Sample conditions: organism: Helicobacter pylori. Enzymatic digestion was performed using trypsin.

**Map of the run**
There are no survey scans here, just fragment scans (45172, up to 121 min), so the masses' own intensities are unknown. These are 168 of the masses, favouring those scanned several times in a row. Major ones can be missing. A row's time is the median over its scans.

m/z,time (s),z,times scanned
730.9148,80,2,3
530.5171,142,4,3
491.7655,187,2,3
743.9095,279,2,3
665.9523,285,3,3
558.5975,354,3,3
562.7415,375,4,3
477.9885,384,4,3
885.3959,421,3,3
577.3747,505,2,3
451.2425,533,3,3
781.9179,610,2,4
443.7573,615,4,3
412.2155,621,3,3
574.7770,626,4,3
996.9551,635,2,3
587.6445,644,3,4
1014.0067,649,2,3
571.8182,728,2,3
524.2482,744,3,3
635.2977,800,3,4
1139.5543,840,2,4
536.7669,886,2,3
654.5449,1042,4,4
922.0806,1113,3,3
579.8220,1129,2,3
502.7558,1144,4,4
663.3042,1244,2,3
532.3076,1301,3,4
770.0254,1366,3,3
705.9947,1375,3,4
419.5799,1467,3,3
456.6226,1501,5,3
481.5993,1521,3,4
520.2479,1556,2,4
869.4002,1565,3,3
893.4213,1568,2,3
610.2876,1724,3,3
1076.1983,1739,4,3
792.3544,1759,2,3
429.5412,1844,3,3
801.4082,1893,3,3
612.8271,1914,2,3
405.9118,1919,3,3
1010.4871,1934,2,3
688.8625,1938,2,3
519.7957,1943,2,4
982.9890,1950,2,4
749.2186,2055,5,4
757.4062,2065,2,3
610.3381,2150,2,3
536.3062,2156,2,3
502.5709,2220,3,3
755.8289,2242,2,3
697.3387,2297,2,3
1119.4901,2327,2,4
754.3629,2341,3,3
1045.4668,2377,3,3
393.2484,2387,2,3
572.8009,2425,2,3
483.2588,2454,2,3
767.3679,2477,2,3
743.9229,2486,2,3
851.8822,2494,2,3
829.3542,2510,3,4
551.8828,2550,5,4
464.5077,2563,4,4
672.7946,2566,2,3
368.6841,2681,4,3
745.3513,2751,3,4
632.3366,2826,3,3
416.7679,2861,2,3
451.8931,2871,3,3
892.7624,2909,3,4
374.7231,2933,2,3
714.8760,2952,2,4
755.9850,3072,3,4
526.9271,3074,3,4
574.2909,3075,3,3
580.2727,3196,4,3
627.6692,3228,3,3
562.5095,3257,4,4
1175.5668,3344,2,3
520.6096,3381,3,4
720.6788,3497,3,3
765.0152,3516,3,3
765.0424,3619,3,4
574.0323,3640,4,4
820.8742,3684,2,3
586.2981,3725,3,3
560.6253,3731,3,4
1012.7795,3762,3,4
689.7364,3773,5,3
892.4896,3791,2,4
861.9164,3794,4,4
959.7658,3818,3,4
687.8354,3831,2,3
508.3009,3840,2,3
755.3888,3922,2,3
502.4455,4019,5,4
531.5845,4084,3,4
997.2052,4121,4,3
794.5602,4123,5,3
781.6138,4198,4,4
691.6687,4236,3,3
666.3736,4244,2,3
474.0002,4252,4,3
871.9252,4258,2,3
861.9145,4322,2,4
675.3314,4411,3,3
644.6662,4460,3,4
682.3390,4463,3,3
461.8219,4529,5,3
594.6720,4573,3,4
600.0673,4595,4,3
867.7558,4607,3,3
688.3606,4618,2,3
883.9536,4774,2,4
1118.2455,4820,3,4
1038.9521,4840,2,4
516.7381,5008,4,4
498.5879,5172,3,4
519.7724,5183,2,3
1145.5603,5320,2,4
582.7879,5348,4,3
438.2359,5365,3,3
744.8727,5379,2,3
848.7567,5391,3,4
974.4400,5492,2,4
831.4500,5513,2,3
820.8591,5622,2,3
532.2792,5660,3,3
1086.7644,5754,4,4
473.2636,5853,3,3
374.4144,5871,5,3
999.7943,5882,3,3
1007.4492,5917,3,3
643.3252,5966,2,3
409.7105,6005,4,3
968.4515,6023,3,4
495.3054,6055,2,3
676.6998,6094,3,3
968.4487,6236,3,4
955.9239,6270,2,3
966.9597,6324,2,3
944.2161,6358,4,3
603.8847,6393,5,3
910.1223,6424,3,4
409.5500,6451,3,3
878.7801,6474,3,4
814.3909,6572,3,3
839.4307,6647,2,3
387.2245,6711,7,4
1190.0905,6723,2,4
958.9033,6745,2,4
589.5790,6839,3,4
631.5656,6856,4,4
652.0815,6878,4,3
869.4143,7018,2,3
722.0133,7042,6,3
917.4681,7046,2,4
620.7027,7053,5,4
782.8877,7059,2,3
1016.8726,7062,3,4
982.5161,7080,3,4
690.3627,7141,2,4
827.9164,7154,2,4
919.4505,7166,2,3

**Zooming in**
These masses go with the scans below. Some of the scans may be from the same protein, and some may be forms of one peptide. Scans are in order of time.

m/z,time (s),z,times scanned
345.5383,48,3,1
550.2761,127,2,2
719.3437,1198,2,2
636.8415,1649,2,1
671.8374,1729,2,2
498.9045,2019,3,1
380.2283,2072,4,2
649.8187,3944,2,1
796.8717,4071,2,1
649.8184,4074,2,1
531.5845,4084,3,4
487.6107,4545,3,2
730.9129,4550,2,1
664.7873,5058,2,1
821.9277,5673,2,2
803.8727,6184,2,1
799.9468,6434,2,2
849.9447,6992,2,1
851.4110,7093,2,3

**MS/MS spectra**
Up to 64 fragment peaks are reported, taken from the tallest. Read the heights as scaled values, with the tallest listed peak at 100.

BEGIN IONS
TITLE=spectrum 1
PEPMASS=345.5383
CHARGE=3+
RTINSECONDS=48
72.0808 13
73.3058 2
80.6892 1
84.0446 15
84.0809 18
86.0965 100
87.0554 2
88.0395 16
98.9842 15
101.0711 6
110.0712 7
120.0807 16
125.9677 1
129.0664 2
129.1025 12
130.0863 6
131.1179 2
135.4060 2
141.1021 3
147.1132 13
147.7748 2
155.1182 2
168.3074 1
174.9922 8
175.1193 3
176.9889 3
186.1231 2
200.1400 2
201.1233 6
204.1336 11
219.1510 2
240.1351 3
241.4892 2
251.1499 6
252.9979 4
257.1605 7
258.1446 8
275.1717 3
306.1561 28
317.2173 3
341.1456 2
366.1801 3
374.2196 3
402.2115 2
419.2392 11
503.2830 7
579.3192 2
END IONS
Fragment ions: none
First choice: unidentified

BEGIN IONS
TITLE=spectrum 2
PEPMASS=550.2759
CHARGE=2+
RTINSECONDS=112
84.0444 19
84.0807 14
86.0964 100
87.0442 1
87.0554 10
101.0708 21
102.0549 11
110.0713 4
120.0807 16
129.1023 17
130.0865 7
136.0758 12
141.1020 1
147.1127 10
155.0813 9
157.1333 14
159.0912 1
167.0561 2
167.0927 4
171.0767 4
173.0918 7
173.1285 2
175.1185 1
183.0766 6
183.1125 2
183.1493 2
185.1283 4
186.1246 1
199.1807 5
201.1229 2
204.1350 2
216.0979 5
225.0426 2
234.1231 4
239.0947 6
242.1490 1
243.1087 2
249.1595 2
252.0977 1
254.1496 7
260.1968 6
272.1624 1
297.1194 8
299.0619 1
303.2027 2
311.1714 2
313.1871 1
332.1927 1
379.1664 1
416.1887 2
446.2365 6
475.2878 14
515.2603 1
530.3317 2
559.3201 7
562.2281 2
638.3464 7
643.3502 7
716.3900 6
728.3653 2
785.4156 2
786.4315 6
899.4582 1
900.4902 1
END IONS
Fragment ions: 147.1127 (y1), 260.1968 (y2), 475.2878 (y4), 638.3464 (y5), 785.4156 (y6), 899.4582 (y7), 129.1023 (y1-H2O), 130.0865 (y1-NH3), 183.0766 (b2-H2O), 297.1194 (b3-H2O), 102.0549 (a1), 173.0918 (a2), 216.0979 (internal SQ), 242.1490 (internal QL), 84.0444 (imm. E-H2O), 84.0807 (imm. K-NH3), 86.0964 (imm. L/I), 87.0554 (imm. N), 101.0708 (imm. Q), 120.0807 (imm. F), 136.0758 (imm. Y)
First choice: EANFYSQLK (prob. 95%)
From: TolC family protein (RGC63_01850, A0AAW9KAN1)

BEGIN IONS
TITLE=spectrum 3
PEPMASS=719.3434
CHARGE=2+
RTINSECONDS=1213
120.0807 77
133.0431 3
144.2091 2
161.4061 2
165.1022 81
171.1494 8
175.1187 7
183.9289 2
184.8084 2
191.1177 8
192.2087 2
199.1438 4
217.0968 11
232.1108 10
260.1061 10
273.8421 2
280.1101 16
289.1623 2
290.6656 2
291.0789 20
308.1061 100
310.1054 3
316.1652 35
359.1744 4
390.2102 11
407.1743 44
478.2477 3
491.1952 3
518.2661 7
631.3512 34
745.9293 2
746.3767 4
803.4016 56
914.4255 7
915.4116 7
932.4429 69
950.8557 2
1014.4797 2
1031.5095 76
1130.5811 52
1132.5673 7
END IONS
Fragment ions: 175.1187 (y1), 289.1623 (y2), 390.2102 (y3), 518.2661 (y4), 631.3512 (y5), 746.3767 (y6), 803.4016 (y7), 932.4429 (y8), 1031.5095 (y9), 1130.5811 (y10), 308.1061 (b2), 407.1743 (b3), 914.4255 (y8-H2O), 915.4116 (y8-NH3), 1014.4797 (y9-NH3), 280.1101 (a2), 171.1494 (internal VV-CO), 199.1438 (internal VV), 232.1108 (internal C[Carbamidomethyl]V-CO), 260.1061 (internal C[Carbamidomethyl]V), 359.1744 (internal C[Carbamidomethyl]VV), 120.0807 (imm. F), 133.0431 (imm. C(cam))
First choice: FC[Carbamidomethyl]VVEGDLQTNR (prob. 99%)
From: Hydrogenase/urease maturation factor HypB (hypB, Q9ZKU8)

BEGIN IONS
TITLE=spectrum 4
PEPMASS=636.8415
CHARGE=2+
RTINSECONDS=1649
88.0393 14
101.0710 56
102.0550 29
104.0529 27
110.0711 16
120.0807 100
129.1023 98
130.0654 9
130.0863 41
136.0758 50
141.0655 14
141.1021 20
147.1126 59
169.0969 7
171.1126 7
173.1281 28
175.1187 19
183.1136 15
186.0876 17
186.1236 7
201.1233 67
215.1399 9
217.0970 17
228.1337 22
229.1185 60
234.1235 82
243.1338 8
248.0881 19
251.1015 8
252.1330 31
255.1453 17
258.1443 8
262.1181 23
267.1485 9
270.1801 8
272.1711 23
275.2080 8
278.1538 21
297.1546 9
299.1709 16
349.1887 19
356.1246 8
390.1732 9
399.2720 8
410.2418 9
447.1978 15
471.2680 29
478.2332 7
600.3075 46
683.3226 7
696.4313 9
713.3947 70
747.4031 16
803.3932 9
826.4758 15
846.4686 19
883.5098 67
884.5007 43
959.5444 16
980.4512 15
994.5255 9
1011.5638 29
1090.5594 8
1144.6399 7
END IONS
Fragment ions: 175.1187 (y1), 272.1711 (y2), 471.2680 (y4), 600.3075 (y5), 713.3947 (y6), 826.4758 (y7), 883.5098 (y8), 1011.5638 (y9), 262.1181 (b2), 390.1732 (b3), 447.1978 (b4), 255.1453 (y2-NH3), 994.5255 (y9-NH3), 234.1235 (a2), 297.1546 (internal AQP), 299.1709 (internal QGI), 101.0710 (imm. Q), 102.0550 (imm. E), 120.0807 (imm. F)
First choice: NFQGIIEAQPR (prob. 99%)
From: TolC family protein (RGC63_01850, A0AAW9KAN1)

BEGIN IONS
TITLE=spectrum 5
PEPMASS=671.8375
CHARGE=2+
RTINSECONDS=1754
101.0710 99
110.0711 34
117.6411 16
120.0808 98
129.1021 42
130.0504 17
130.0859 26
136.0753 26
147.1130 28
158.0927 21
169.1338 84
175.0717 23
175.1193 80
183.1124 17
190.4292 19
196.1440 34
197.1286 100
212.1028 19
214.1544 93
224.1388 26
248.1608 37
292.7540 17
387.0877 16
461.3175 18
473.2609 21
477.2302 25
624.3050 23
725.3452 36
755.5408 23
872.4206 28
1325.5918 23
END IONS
Fragment ions: 147.1130 (y1), 248.1608 (y2), 477.2302 (y4), 624.3050 (y5), 725.3452 (y6), 872.4206 (y7), 129.1021 (y1-H2O), 130.0859 (y1-NH3), 224.1388 (b2-H2O), 101.0710 (a1), 214.1544 (a2), 120.0808 (imm. F)
First choice: QIQTFTFNDTK (prob. 99%)
From: Uncharacterized protein (EC574_02180, A0A438ZMD8)

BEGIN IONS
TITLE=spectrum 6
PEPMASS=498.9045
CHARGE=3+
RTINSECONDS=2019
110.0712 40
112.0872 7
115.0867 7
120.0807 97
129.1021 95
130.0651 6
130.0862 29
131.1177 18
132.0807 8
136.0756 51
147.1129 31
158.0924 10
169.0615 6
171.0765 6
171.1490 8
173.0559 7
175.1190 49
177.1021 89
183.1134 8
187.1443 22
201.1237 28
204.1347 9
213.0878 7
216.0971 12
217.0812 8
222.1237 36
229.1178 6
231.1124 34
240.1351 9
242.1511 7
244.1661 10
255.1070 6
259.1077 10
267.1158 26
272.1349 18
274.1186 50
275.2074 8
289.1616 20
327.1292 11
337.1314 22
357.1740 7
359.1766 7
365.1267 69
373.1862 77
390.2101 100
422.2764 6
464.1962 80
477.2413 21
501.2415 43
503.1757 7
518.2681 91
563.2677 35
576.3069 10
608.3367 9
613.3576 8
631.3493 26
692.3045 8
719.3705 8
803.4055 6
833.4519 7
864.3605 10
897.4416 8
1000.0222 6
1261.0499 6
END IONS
Compared with scan 3, the neutral mass is about 57.02 Da heavier. Shared peaks include scan 3's y1, y2, y3, y4, y5 and y7. Moved by the same mass: scan 3's b2 to 365.1267, b3 to 464.1962.
Fragment ions: 175.1190 (y1), 289.1616 (y2), 390.2101 (y3), 518.2681 (y4), 631.3493 (y5), 803.4055 (y7), 365.1267 (b2), 464.1962 (b3), 563.2677 (b4), 692.3045 (b5), 864.3605 (b7), 158.0924 (y1-NH3), 272.1349 (y2-NH3), 373.1862 (y3-NH3), 501.2415 (y4-NH3), 177.1021 (a1), 337.1314 (a2), 173.0559 (internal GD), 201.1237 (internal VE-CO), 216.0971 (internal TN), 229.1178 (internal VE), 242.1511 (internal LQ), 357.1740 (internal DLQ), 359.1766 (internal C[Carbamidomethyl]VV), 112.0872 (imm. R-NH3), 120.0807 (imm. F)
First choice: [Carbamidomethyl]-FC[Carbamidomethyl]VVEGDLQTNR (prob. 90%)
From: Hydrogenase/urease maturation factor HypB (hypB, Q9ZKU8)

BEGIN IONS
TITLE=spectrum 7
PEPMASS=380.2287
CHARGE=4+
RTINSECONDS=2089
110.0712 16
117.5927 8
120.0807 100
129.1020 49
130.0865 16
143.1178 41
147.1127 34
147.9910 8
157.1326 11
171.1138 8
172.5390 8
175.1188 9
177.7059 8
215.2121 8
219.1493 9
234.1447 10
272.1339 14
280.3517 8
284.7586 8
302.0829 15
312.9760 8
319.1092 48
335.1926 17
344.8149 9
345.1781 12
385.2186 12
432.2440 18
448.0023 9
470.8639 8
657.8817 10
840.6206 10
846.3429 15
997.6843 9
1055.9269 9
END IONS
Fragment ions: none
First choice: unknown

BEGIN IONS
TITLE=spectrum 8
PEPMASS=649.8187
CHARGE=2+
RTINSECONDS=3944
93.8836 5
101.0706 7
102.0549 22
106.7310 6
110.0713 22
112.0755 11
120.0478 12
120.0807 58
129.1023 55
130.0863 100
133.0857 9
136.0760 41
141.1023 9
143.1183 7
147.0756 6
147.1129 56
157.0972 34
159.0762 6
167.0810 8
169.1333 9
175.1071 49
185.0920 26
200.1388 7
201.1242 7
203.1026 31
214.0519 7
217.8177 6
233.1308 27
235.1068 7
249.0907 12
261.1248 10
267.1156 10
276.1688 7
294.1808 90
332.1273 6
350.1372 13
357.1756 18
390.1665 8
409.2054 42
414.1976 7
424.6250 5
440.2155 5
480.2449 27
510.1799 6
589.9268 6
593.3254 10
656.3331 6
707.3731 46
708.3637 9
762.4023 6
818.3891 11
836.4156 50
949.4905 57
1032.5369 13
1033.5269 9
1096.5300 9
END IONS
Fragment ions: 147.1129 (y1), 294.1808 (y2), 409.2054 (y3), 480.2449 (y4), 593.3254 (y5), 707.3731 (y6), 836.4156 (y7), 949.4905 (y8), 1096.5300 (y9), 203.1026 (b2), 350.1372 (b3), 129.1023 (y1-H2O), 130.0863 (y1-NH3), 276.1688 (y2-H2O), 1032.5369 (y9-CH4SO), 185.0920 (b2-H2O), 332.1273 (b3-H2O), 175.1071 (a2), 233.1308 (internal M[Oxidation]L-CO), 249.0907 (internal TM[Oxidation]), 261.1248 (internal M[Oxidation]L), 357.1756 (internal LEN), 390.1665 (internal M[Oxidation]LE), 414.1976 (internal NLAD), 102.0549 (imm. E), 120.0807 (imm. F)
First choice: TTM[Oxidation]LENLADFK (prob. 99%)
From: Hydrogenase/urease maturation factor HypB (hypB, Q9ZKU8)

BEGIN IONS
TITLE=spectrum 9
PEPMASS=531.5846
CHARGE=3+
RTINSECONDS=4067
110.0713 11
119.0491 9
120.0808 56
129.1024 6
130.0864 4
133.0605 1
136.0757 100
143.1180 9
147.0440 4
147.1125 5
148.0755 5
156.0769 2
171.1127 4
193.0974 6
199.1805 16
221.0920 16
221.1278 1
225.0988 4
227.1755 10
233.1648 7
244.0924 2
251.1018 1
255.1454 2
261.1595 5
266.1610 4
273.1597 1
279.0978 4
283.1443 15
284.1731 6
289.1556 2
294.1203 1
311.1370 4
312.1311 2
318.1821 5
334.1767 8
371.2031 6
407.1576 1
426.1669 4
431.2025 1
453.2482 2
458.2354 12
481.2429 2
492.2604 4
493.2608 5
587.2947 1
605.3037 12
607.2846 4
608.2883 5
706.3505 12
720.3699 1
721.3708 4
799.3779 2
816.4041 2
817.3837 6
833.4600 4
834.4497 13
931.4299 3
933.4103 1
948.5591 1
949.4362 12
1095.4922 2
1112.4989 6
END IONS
Fragment ions: 147.1125 (y1), 284.1731 (y2), 371.2031 (y3), 458.2354 (y4), 605.3037 (y5), 706.3505 (y6), 949.4362 (y8), 1112.4989 (y9), 221.0920 (b2), 334.1767 (b3), 481.2429 (b4), 129.1024 (y1-H2O), 130.0864 (y1-NH3), 266.1610 (y2-H2O), 587.2947 (y5-H2O), 816.4041 (y7-H2O), 817.3837 (y7-NH3), 931.4299 (y8-H2O), 193.0974 (a2), 453.2482 (a4), 143.1180 (internal GL-CO), 171.1127 (internal GL), 225.0988 (internal SH), 233.1648 (internal LF-CO), 244.0924 (internal DQ), 251.1018 (internal YD-CO), 261.1595 (internal LF), 279.0978 (internal YD), 283.1443 (internal FY-CO), 294.1203 (internal SSH-H2O), 311.1370 (internal FY), 312.1311 (internal SSH), 318.1821 (internal GLF), 407.1576 (internal YDQ), 426.1669 (internal FYD), 110.0713 (imm. H), 120.0808 (imm. F), 136.0757 (imm. Y)
First choice: YGLFYDQTFSSHK (prob. 99%)
From: Outer membrane protein (HG562_05370, A0AAE7TR52)

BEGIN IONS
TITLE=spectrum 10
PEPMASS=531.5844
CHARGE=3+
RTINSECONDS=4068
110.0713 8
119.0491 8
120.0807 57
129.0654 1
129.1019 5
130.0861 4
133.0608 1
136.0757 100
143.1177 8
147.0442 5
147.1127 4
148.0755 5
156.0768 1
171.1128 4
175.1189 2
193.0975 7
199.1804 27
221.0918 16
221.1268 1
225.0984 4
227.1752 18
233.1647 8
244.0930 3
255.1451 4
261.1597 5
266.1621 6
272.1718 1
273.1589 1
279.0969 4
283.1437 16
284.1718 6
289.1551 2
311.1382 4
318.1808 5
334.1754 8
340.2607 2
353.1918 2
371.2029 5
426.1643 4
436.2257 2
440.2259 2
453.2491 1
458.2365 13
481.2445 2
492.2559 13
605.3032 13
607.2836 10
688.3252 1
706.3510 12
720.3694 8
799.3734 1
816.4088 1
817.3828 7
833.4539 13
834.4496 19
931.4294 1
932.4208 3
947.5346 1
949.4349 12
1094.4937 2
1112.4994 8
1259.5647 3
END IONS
Same precursor as scan 9 and at about the same time. Shared peaks include scan 9's y1, y2, y3, y4, y5, y6, y8 and y9.
Fragment ions: 147.1127 (y1), 284.1718 (y2), 371.2029 (y3), 458.2365 (y4), 605.3032 (y5), 706.3510 (y6), 949.4349 (y8), 1112.4994 (y9), 1259.5647 (y10), 221.0918 (b2), 334.1754 (b3), 481.2445 (b4), 129.1019 (y1-H2O), 130.0861 (y1-NH3), 266.1621 (y2-H2O), 353.1918 (y3-H2O), 440.2259 (y4-H2O), 817.3828 (y7-NH3), 931.4294 (y8-H2O), 1094.4937 (y9-H2O), 193.0975 (a2), 453.2491 (a4), 143.1177 (internal GL-CO), 171.1128 (internal GL), 225.0984 (internal SH), 233.1647 (internal LF-CO), 244.0930 (internal DQ), 261.1597 (internal LF), 279.0969 (internal YD), 283.1437 (internal FY-CO), 311.1382 (internal FY), 318.1808 (internal GLF), 426.1643 (internal FYD), 110.0713 (imm. H), 120.0807 (imm. F), 136.0757 (imm. Y)
First choice: YGLFYDQTFSSHK (prob. 99%)
From: Outer membrane protein (HG562_05370, A0AAE7TR52)
Probable co-eluting peptide: IILIDGYPR [z=2] - 175.1189 (y1), 227.1752 (b2), 272.1718 (y2), 340.2607 (b3), 492.2559 (y4), 607.2836 (y5), 720.3694 (y6), 833.4539 (y7)

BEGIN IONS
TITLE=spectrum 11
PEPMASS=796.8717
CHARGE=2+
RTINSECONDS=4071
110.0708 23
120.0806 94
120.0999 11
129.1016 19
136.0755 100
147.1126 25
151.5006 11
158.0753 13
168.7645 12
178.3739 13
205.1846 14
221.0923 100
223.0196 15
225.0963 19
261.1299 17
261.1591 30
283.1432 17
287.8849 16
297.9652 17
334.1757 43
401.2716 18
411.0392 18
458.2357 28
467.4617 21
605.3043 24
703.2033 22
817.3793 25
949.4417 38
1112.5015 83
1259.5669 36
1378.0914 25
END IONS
The same neutral mass as scan 10, at another charge and at about the same time. The peaks in common include scan 10's b2, b3, y1, y4, y5, y8, y9 and y10.
Fragment ions: 147.1126 (y1), 458.2357 (y4), 605.3043 (y5), 949.4417 (y8), 1112.5015 (y9), 1259.5669 (y10), 221.0923 (b2), 334.1757 (b3), 129.1016 (y1-H2O), 817.3793 (y7-NH3), 225.0963 (internal SH), 261.1591 (internal LF), 110.0708 (imm. H), 120.0806 (imm. F), 136.0755 (imm. Y)
First choice: YGLFYDQTFSSHK (prob. 99%)
From: Outer membrane protein (HG562_05370, A0AAE7TR52)

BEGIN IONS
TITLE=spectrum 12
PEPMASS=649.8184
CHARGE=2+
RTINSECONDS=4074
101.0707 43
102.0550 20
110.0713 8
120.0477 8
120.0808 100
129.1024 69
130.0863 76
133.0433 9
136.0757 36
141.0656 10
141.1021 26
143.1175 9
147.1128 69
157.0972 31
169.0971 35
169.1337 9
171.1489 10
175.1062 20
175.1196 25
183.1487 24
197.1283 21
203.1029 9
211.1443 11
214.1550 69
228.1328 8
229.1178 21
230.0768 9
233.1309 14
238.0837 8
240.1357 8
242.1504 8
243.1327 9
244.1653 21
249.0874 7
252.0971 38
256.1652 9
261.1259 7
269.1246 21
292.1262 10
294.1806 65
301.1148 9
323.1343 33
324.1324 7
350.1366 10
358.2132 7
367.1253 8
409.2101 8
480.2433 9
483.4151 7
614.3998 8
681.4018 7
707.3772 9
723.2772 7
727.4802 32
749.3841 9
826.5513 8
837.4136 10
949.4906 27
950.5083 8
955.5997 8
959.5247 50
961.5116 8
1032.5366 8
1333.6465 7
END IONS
The same precursor as scan 8, but 2 min later. The peaks in common include that scan's b2, b3, y1, y2, y3, y4, y6 and y8.
Fragment ions: 147.1128 (y1), 294.1806 (y2), 409.2101 (y3), 480.2433 (y4), 707.3772 (y6), 949.4906 (y8), 203.1029 (b2), 350.1366 (b3), 129.1024 (y1-H2O), 130.0863 (y1-NH3), 1032.5366 (y9-CH4SO), 175.1062 (a2), 102.0550 (imm. E), 120.0808 (imm. F)
First choice: TTM[Oxidation]LENLADFK (prob. 99%)
From: Hydrogenase/urease maturation factor HypB (hypB, Q9ZKU8)

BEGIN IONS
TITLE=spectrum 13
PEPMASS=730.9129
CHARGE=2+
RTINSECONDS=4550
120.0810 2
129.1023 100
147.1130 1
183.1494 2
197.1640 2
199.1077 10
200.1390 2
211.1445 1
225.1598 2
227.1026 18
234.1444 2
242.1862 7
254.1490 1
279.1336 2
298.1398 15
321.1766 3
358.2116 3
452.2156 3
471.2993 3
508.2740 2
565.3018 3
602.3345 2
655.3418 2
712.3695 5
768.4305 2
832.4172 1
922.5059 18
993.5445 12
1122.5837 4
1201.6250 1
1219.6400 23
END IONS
Fragment ions: 147.1130 (y1), 234.1444 (y2), 321.1766 (y3), 452.2156 (y4), 565.3018 (y5), 712.3695 (y6), 922.5059 (y8), 993.5445 (y9), 1122.5837 (y10), 1219.6400 (y11), 242.1862 (b2), 129.1023 (y1-H2O), 1201.6250 (y11-H2O), 225.1598 (b2-NH3), 298.1398 (internal PEA), 358.2116 (internal PIF), 471.2993 (internal PIFL), 508.2740 (internal PEAPI), 602.3345 (internal PIFLM), 655.3418 (internal PEAPIF), 120.0810 (imm. F)
First choice: LKPEAPIFLMSSK (prob. 99%)
From: Hydrogenase/urease maturation factor HypB (hypB, Q9ZKU8)

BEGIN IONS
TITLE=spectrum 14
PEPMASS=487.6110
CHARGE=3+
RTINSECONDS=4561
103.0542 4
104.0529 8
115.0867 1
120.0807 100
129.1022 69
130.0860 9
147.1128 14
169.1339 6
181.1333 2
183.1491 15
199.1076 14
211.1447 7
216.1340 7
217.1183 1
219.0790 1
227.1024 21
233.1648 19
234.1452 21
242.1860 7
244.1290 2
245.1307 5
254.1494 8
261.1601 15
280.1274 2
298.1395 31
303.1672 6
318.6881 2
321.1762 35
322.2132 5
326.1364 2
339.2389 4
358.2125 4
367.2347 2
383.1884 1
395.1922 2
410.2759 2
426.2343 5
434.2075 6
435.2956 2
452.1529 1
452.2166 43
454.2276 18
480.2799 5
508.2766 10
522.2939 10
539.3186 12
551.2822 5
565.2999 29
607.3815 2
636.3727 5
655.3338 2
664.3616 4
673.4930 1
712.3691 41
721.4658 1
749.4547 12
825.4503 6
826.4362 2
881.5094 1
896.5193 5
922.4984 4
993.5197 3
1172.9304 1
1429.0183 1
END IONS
The same neutral mass as scan 13, in a different charge state and at about the same time. Recurring here: that scan's b2, y1, y2, y3, y4, y5, y6 and y8.
Fragment ions: 147.1128 (y1), 234.1452 (y2), 321.1762 (y3), 452.2166 (y4), 565.2999 (y5), 712.3691 (y6), 825.4503 (y7), 922.4984 (y8), 242.1860 (b2), 339.2389 (b3), 539.3186 (b5), 636.3727 (b6), 318.6881 (b6^2+), 749.4547 (b7), 896.5193 (b8), 129.1022 (y1-H2O), 130.0860 (y1-NH3), 216.1340 (y2-H2O), 217.1183 (y2-NH3), 303.1672 (y3-H2O), 434.2075 (y4-H2O), 322.2132 (b3-NH3), 522.2939 (b5-NH3), 261.1601 (b5-H2O^2+), 183.1491 (internal PI-CO), 199.1076 (internal PE-CO), 211.1447 (internal PI), 219.0790 (internal MS), 227.1024 (internal PE), 245.1307 (internal LM), 280.1274 (internal PEA-H2O), 298.1395 (internal PEA), 358.2125 (internal PIF), 395.1922 (internal PEAP), 426.2343 (internal KPEA), 508.2766 (internal PEAPI), 104.0529 (imm. M), 120.0807 (imm. F)
First choice: LKPEAPIFLMSSK (prob. 98%)
From: Hydrogenase/urease maturation factor HypB (hypB, Q9ZKU8)

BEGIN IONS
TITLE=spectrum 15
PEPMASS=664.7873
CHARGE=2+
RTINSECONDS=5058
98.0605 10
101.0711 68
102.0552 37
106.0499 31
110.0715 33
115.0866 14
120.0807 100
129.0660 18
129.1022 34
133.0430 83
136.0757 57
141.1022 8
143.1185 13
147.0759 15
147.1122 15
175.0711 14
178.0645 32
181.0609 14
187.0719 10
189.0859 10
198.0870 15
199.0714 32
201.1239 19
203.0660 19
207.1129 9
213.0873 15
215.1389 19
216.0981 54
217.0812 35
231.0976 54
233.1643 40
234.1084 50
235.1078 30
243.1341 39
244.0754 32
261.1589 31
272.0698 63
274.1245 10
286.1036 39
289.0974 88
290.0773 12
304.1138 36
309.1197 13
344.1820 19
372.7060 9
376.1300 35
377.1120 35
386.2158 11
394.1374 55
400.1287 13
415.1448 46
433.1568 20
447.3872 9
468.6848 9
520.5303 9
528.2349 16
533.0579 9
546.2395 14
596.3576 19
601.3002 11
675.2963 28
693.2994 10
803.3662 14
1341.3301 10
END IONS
Fragment ions: 106.0499 (y1), 234.1084 (y2), 394.1374 (y3), 203.0660 (b2), 304.1138 (b3), 433.1568 (b4), 546.2395 (b5), 216.0981 (y2-H2O), 217.0812 (y2-NH3), 376.1300 (y3-H2O), 377.1120 (y3-NH3), 286.1036 (b3-H2O), 415.1448 (b4-H2O), 528.2349 (b5-H2O), 675.2963 (b6-H2O), 175.0711 (a2), 344.1820 (internal TEL), 101.0711 (imm. Q), 102.0552 (imm. E), 120.0807 (imm. F), 133.0430 (imm. C(cam))
First choice: SDTELFLEC[Carbamidomethyl]QS (prob. 99%)
From: Uncharacterized protein (EC574_02180, A0A438ZMD8)

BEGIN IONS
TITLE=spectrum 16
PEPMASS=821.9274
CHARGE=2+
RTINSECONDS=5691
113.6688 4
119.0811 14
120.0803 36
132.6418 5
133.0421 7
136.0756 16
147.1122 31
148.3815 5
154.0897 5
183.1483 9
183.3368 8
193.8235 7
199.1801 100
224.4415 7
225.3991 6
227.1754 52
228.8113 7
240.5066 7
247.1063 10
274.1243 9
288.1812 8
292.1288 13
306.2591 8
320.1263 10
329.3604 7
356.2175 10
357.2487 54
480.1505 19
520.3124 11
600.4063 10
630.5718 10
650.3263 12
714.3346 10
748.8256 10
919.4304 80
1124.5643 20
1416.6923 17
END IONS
Fragment ions: 147.1122 (y1), 357.2487 (y3), 520.3124 (y4), 1124.5643 (y9), 227.1754 (b2), 356.2175 (b3), 199.1801 (a2), 120.0803 (imm. F), 136.0756 (imm. Y)
First choice: LIEYSQQNFYPLK (prob. 99%)
From: Uncharacterized protein (EC574_02180, A0A438ZMD8)

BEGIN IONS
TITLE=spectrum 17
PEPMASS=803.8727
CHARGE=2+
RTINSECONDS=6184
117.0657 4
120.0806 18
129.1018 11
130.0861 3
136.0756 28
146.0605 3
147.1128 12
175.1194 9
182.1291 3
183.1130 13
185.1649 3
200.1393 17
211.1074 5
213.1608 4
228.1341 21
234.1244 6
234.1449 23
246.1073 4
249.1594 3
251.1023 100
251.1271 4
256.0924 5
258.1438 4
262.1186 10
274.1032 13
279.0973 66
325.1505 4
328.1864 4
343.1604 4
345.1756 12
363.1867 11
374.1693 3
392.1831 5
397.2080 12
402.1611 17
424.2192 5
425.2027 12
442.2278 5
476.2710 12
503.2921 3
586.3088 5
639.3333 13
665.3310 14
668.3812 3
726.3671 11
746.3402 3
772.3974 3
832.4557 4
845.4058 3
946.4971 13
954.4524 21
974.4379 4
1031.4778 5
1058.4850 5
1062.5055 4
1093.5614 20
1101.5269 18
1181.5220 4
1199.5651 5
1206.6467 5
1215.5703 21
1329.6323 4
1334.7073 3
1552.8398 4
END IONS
Fragment ions: 147.1128 (y1), 234.1449 (y2), 363.1867 (y3), 476.2710 (y4), 639.3333 (y5), 726.3671 (y6), 954.4524 (y8), 1101.5269 (y9), 1215.5703 (y10), 279.0973 (b2), 392.1831 (b3), 129.1018 (y1-H2O), 130.0861 (y1-NH3), 345.1756 (y3-H2O), 374.1693 (b3-H2O), 251.1023 (a2), 200.1393 (internal IN-CO), 228.1341 (internal IN), 234.1244 (internal NF-CO), 262.1186 (internal NF), 120.0806 (imm. F), 136.0756 (imm. Y)
First choice: DYINFNNSYLESK (prob. 99%)
From: TolC family protein (RGC63_01850, A0AAW9KAN1)

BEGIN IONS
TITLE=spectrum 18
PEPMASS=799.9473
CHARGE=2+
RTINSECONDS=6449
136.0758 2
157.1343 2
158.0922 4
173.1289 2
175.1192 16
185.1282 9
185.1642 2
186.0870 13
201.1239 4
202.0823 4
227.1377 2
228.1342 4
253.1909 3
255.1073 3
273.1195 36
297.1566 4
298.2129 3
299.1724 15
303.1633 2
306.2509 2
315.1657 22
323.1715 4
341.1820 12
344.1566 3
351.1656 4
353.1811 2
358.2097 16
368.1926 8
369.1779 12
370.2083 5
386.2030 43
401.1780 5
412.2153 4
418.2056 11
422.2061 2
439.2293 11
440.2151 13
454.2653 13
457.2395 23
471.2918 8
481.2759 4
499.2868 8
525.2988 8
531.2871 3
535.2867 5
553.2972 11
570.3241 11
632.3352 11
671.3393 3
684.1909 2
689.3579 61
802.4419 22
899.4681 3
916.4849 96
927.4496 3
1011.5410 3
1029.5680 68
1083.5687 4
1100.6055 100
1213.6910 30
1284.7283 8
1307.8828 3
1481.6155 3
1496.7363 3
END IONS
Fragment ions: 1100.6055 (y10), 1213.6910 (y11), 1284.7283 (y12), 315.1657 (b3), 386.2030 (b4), 499.2868 (b5), 1083.5687 (y10-NH3), 297.1566 (b3-H2O), 368.1926 (b4-H2O), 369.1779 (b4-NH3), 481.2759 (b5-H2O), 358.2097 (a4), 471.2918 (a5), 299.1724 (internal VQA)
First choice: SVQAIKIDANNNAIK (prob. 55%); else something else (prob. 45%)
From: Uncharacterized protein (HP_1033, O25677), if the peptide is right

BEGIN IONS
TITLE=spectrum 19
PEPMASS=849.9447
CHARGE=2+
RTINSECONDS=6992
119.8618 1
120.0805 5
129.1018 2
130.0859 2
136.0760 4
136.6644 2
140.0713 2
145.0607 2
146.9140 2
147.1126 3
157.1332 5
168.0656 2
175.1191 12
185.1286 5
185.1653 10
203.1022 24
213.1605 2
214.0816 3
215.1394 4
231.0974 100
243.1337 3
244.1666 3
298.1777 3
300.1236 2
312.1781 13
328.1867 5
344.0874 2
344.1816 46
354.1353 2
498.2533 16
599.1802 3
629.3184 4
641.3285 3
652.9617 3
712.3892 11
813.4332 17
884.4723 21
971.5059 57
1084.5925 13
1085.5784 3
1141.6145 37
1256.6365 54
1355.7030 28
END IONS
Fragment ions: 175.1191 (y1), 312.1781 (y2), 498.2533 (y3), 712.3892 (y5), 813.4332 (y6), 884.4723 (y7), 971.5059 (y8), 1084.5925 (y9), 1141.6145 (y10), 1256.6365 (y11), 1355.7030 (y12), 231.0974 (b2), 344.1816 (b3), 203.1022 (a2), 185.1653 (internal IV-CO), 213.1605 (internal IV), 215.1394 (internal TL), 243.1337 (internal EI), 328.1867 (internal IVD)
First choice: TEIVDGLSATTLWHR (prob. 99%)
From: Outer membrane protein (HG562_05370, A0AAE7TR52)

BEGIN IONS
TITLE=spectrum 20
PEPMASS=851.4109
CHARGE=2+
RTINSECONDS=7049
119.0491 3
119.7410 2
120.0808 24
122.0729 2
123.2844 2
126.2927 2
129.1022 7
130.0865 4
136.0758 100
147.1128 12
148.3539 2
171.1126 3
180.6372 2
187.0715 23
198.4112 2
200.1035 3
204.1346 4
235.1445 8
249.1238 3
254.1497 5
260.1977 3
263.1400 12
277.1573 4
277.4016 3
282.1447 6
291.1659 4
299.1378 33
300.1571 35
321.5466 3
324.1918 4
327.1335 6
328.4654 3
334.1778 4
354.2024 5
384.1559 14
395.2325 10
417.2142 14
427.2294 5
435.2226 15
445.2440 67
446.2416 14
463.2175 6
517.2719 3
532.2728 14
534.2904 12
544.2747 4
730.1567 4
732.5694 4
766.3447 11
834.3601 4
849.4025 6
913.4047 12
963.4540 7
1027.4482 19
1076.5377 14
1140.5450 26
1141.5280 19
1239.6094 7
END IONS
Fragment ions: 147.1128 (y1), 204.1346 (y2), 291.1659 (y3), 445.2440 (y5), 532.2728 (y6), 766.3447 (y8), 913.4047 (y9), 1027.4482 (y10), 1140.5450 (y11), 1239.6094 (y12), 187.0715 (b2), 300.1571 (b3), 463.2175 (b4), 129.1022 (y1-H2O), 130.0865 (y1-NH3), 427.2294 (y5-H2O), 963.4540 (y10-CH4SO), 1076.5377 (y11-CH4SO), 282.1447 (b3-H2O), 544.2747 (b5-H2O), 435.2226 (a4), 171.1126 (internal GL), 235.1445 (internal YV-CO), 263.1400 (internal YV), 277.1573 (internal LY), 299.1378 (internal PGSG), 334.1778 (internal GLY), 120.0808 (imm. F), 136.0758 (imm. Y)
First choice: EGLYVLNFM[Oxidation]SSPGSGK (prob. 99%)
From: Hydrogenase/urease maturation factor HypB (hypB, Q9ZKU8)

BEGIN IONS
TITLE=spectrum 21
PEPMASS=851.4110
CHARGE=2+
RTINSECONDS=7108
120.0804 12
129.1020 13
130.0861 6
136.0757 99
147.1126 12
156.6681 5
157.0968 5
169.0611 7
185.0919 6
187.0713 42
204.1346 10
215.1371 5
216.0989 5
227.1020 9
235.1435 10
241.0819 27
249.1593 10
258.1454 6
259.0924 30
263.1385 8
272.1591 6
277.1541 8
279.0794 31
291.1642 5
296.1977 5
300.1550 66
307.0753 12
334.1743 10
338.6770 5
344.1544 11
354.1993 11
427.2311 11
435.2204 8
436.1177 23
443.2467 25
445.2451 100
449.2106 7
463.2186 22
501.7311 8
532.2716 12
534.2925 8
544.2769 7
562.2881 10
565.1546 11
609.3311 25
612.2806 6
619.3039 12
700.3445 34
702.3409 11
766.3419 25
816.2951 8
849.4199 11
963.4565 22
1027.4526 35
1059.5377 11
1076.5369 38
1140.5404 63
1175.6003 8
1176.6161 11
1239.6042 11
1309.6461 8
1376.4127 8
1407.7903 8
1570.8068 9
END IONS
The same precursor as scan 20. Recurring here: that scan's y2, y3, y5, y6, y8, y10, y11 and y12.
Fragment ions: 147.1126 (y1), 204.1346 (y2), 291.1642 (y3), 445.2451 (y5), 532.2716 (y6), 619.3039 (y7), 766.3419 (y8), 1027.4526 (y10), 1140.5404 (y11), 1239.6042 (y12), 187.0713 (b2), 300.1550 (b3), 463.2186 (b4), 562.2881 (b5), 129.1020 (y1-H2O), 130.0861 (y1-NH3), 427.2311 (y5-H2O), 702.3409 (y8-CH4SO), 963.4565 (y10-CH4SO), 1076.5369 (y11-CH4SO), 1175.6003 (y12-CH4SO), 169.0611 (b2-H2O), 544.2769 (b5-H2O), 272.1591 (a3), 435.2204 (a4), 534.2925 (a5), 157.0968 (internal SP-CO), 185.0919 (internal SP), 235.1435 (internal YV-CO), 249.1593 (internal LY-CO), 263.1385 (internal YV), 277.1541 (internal LY), 334.1743 (internal GLY), 120.0804 (imm. F), 136.0757 (imm. Y)
First choice: EGLYVLNFM[Oxidation]SSPGSGK (prob. 99%)
From: Hydrogenase/urease maturation factor HypB (hypB, Q9ZKU8)

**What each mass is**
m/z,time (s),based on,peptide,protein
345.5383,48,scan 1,not assigned,-
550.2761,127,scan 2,EANFYSQLK,TolC family protein (A0AAW9KAN1)
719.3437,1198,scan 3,FC[Carbamidomethyl]VVEGDLQTNR,hypB
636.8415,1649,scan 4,NFQGIIEAQPR,TolC family protein (A0AAW9KAN1)
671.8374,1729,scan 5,QIQTFTFNDTK,Uncharacterized protein (A0A438ZMD8)
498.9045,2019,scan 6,[Carbamidomethyl]-FC[Carbamidomethyl]VVEGDLQTNR,hypB
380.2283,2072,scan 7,not assigned,-
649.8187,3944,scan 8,TTM[Oxidation]LENLADFK,hypB
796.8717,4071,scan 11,YGLFYDQTFSSHK,Outer membrane protein (A0AAE7TR52)
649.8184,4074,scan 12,TTM[Oxidation]LENLADFK,hypB
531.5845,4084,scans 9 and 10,YGLFYDQTFSSHK,Outer membrane protein (A0AAE7TR52)
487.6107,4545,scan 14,LKPEAPIFLMSSK,hypB
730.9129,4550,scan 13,LKPEAPIFLMSSK,hypB
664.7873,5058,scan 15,SDTELFLEC[Carbamidomethyl]QS,Uncharacterized protein (A0A438ZMD8)
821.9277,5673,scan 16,LIEYSQQNFYPLK,Uncharacterized protein (A0A438ZMD8)
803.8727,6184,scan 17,DYINFNNSYLESK,TolC family protein (A0AAW9KAN1)
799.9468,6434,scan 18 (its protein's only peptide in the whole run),SVQAIKIDANNNAIK (uncertain),"Uncharacterized protein (O25677), if the peptide is right (rests on one peptide)"
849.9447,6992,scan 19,TEIVDGLSATTLWHR,Outer membrane protein (A0AAE7TR52)
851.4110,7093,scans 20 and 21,EGLYVLNFM[Oxidation]SSPGSGK,hypB

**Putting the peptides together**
- Scans 2, 4 and 17: 3 peptides of TolC family protein (RGC63_01850, A0AAW9KAN1). These scans cover residues 83-93, 156-164 and 179-191 of its 432 residues.
- Scans 3, 6, 8, 12, 13, 14, 20 and 21: 4 peptides of Hydrogenase/urease maturation factor HypB (hypB, Q9ZKU8). These scans cover residues 44-70, 74-85 and 204-216 of its 242 residues.
- Scans 5, 15 and 16: 3 peptides of Uncharacterized protein (EC574_02180, A0A438ZMD8). These scans cover residues 137-149, 184-194 and 286-296 of its 296 residues.
- Scans 9, 10, 11 and 19: 2 peptides of Outer membrane protein (HG562_05370, A0AAE7TR52). These scans cover residues 96-108 and 197-211 of its 223 residues.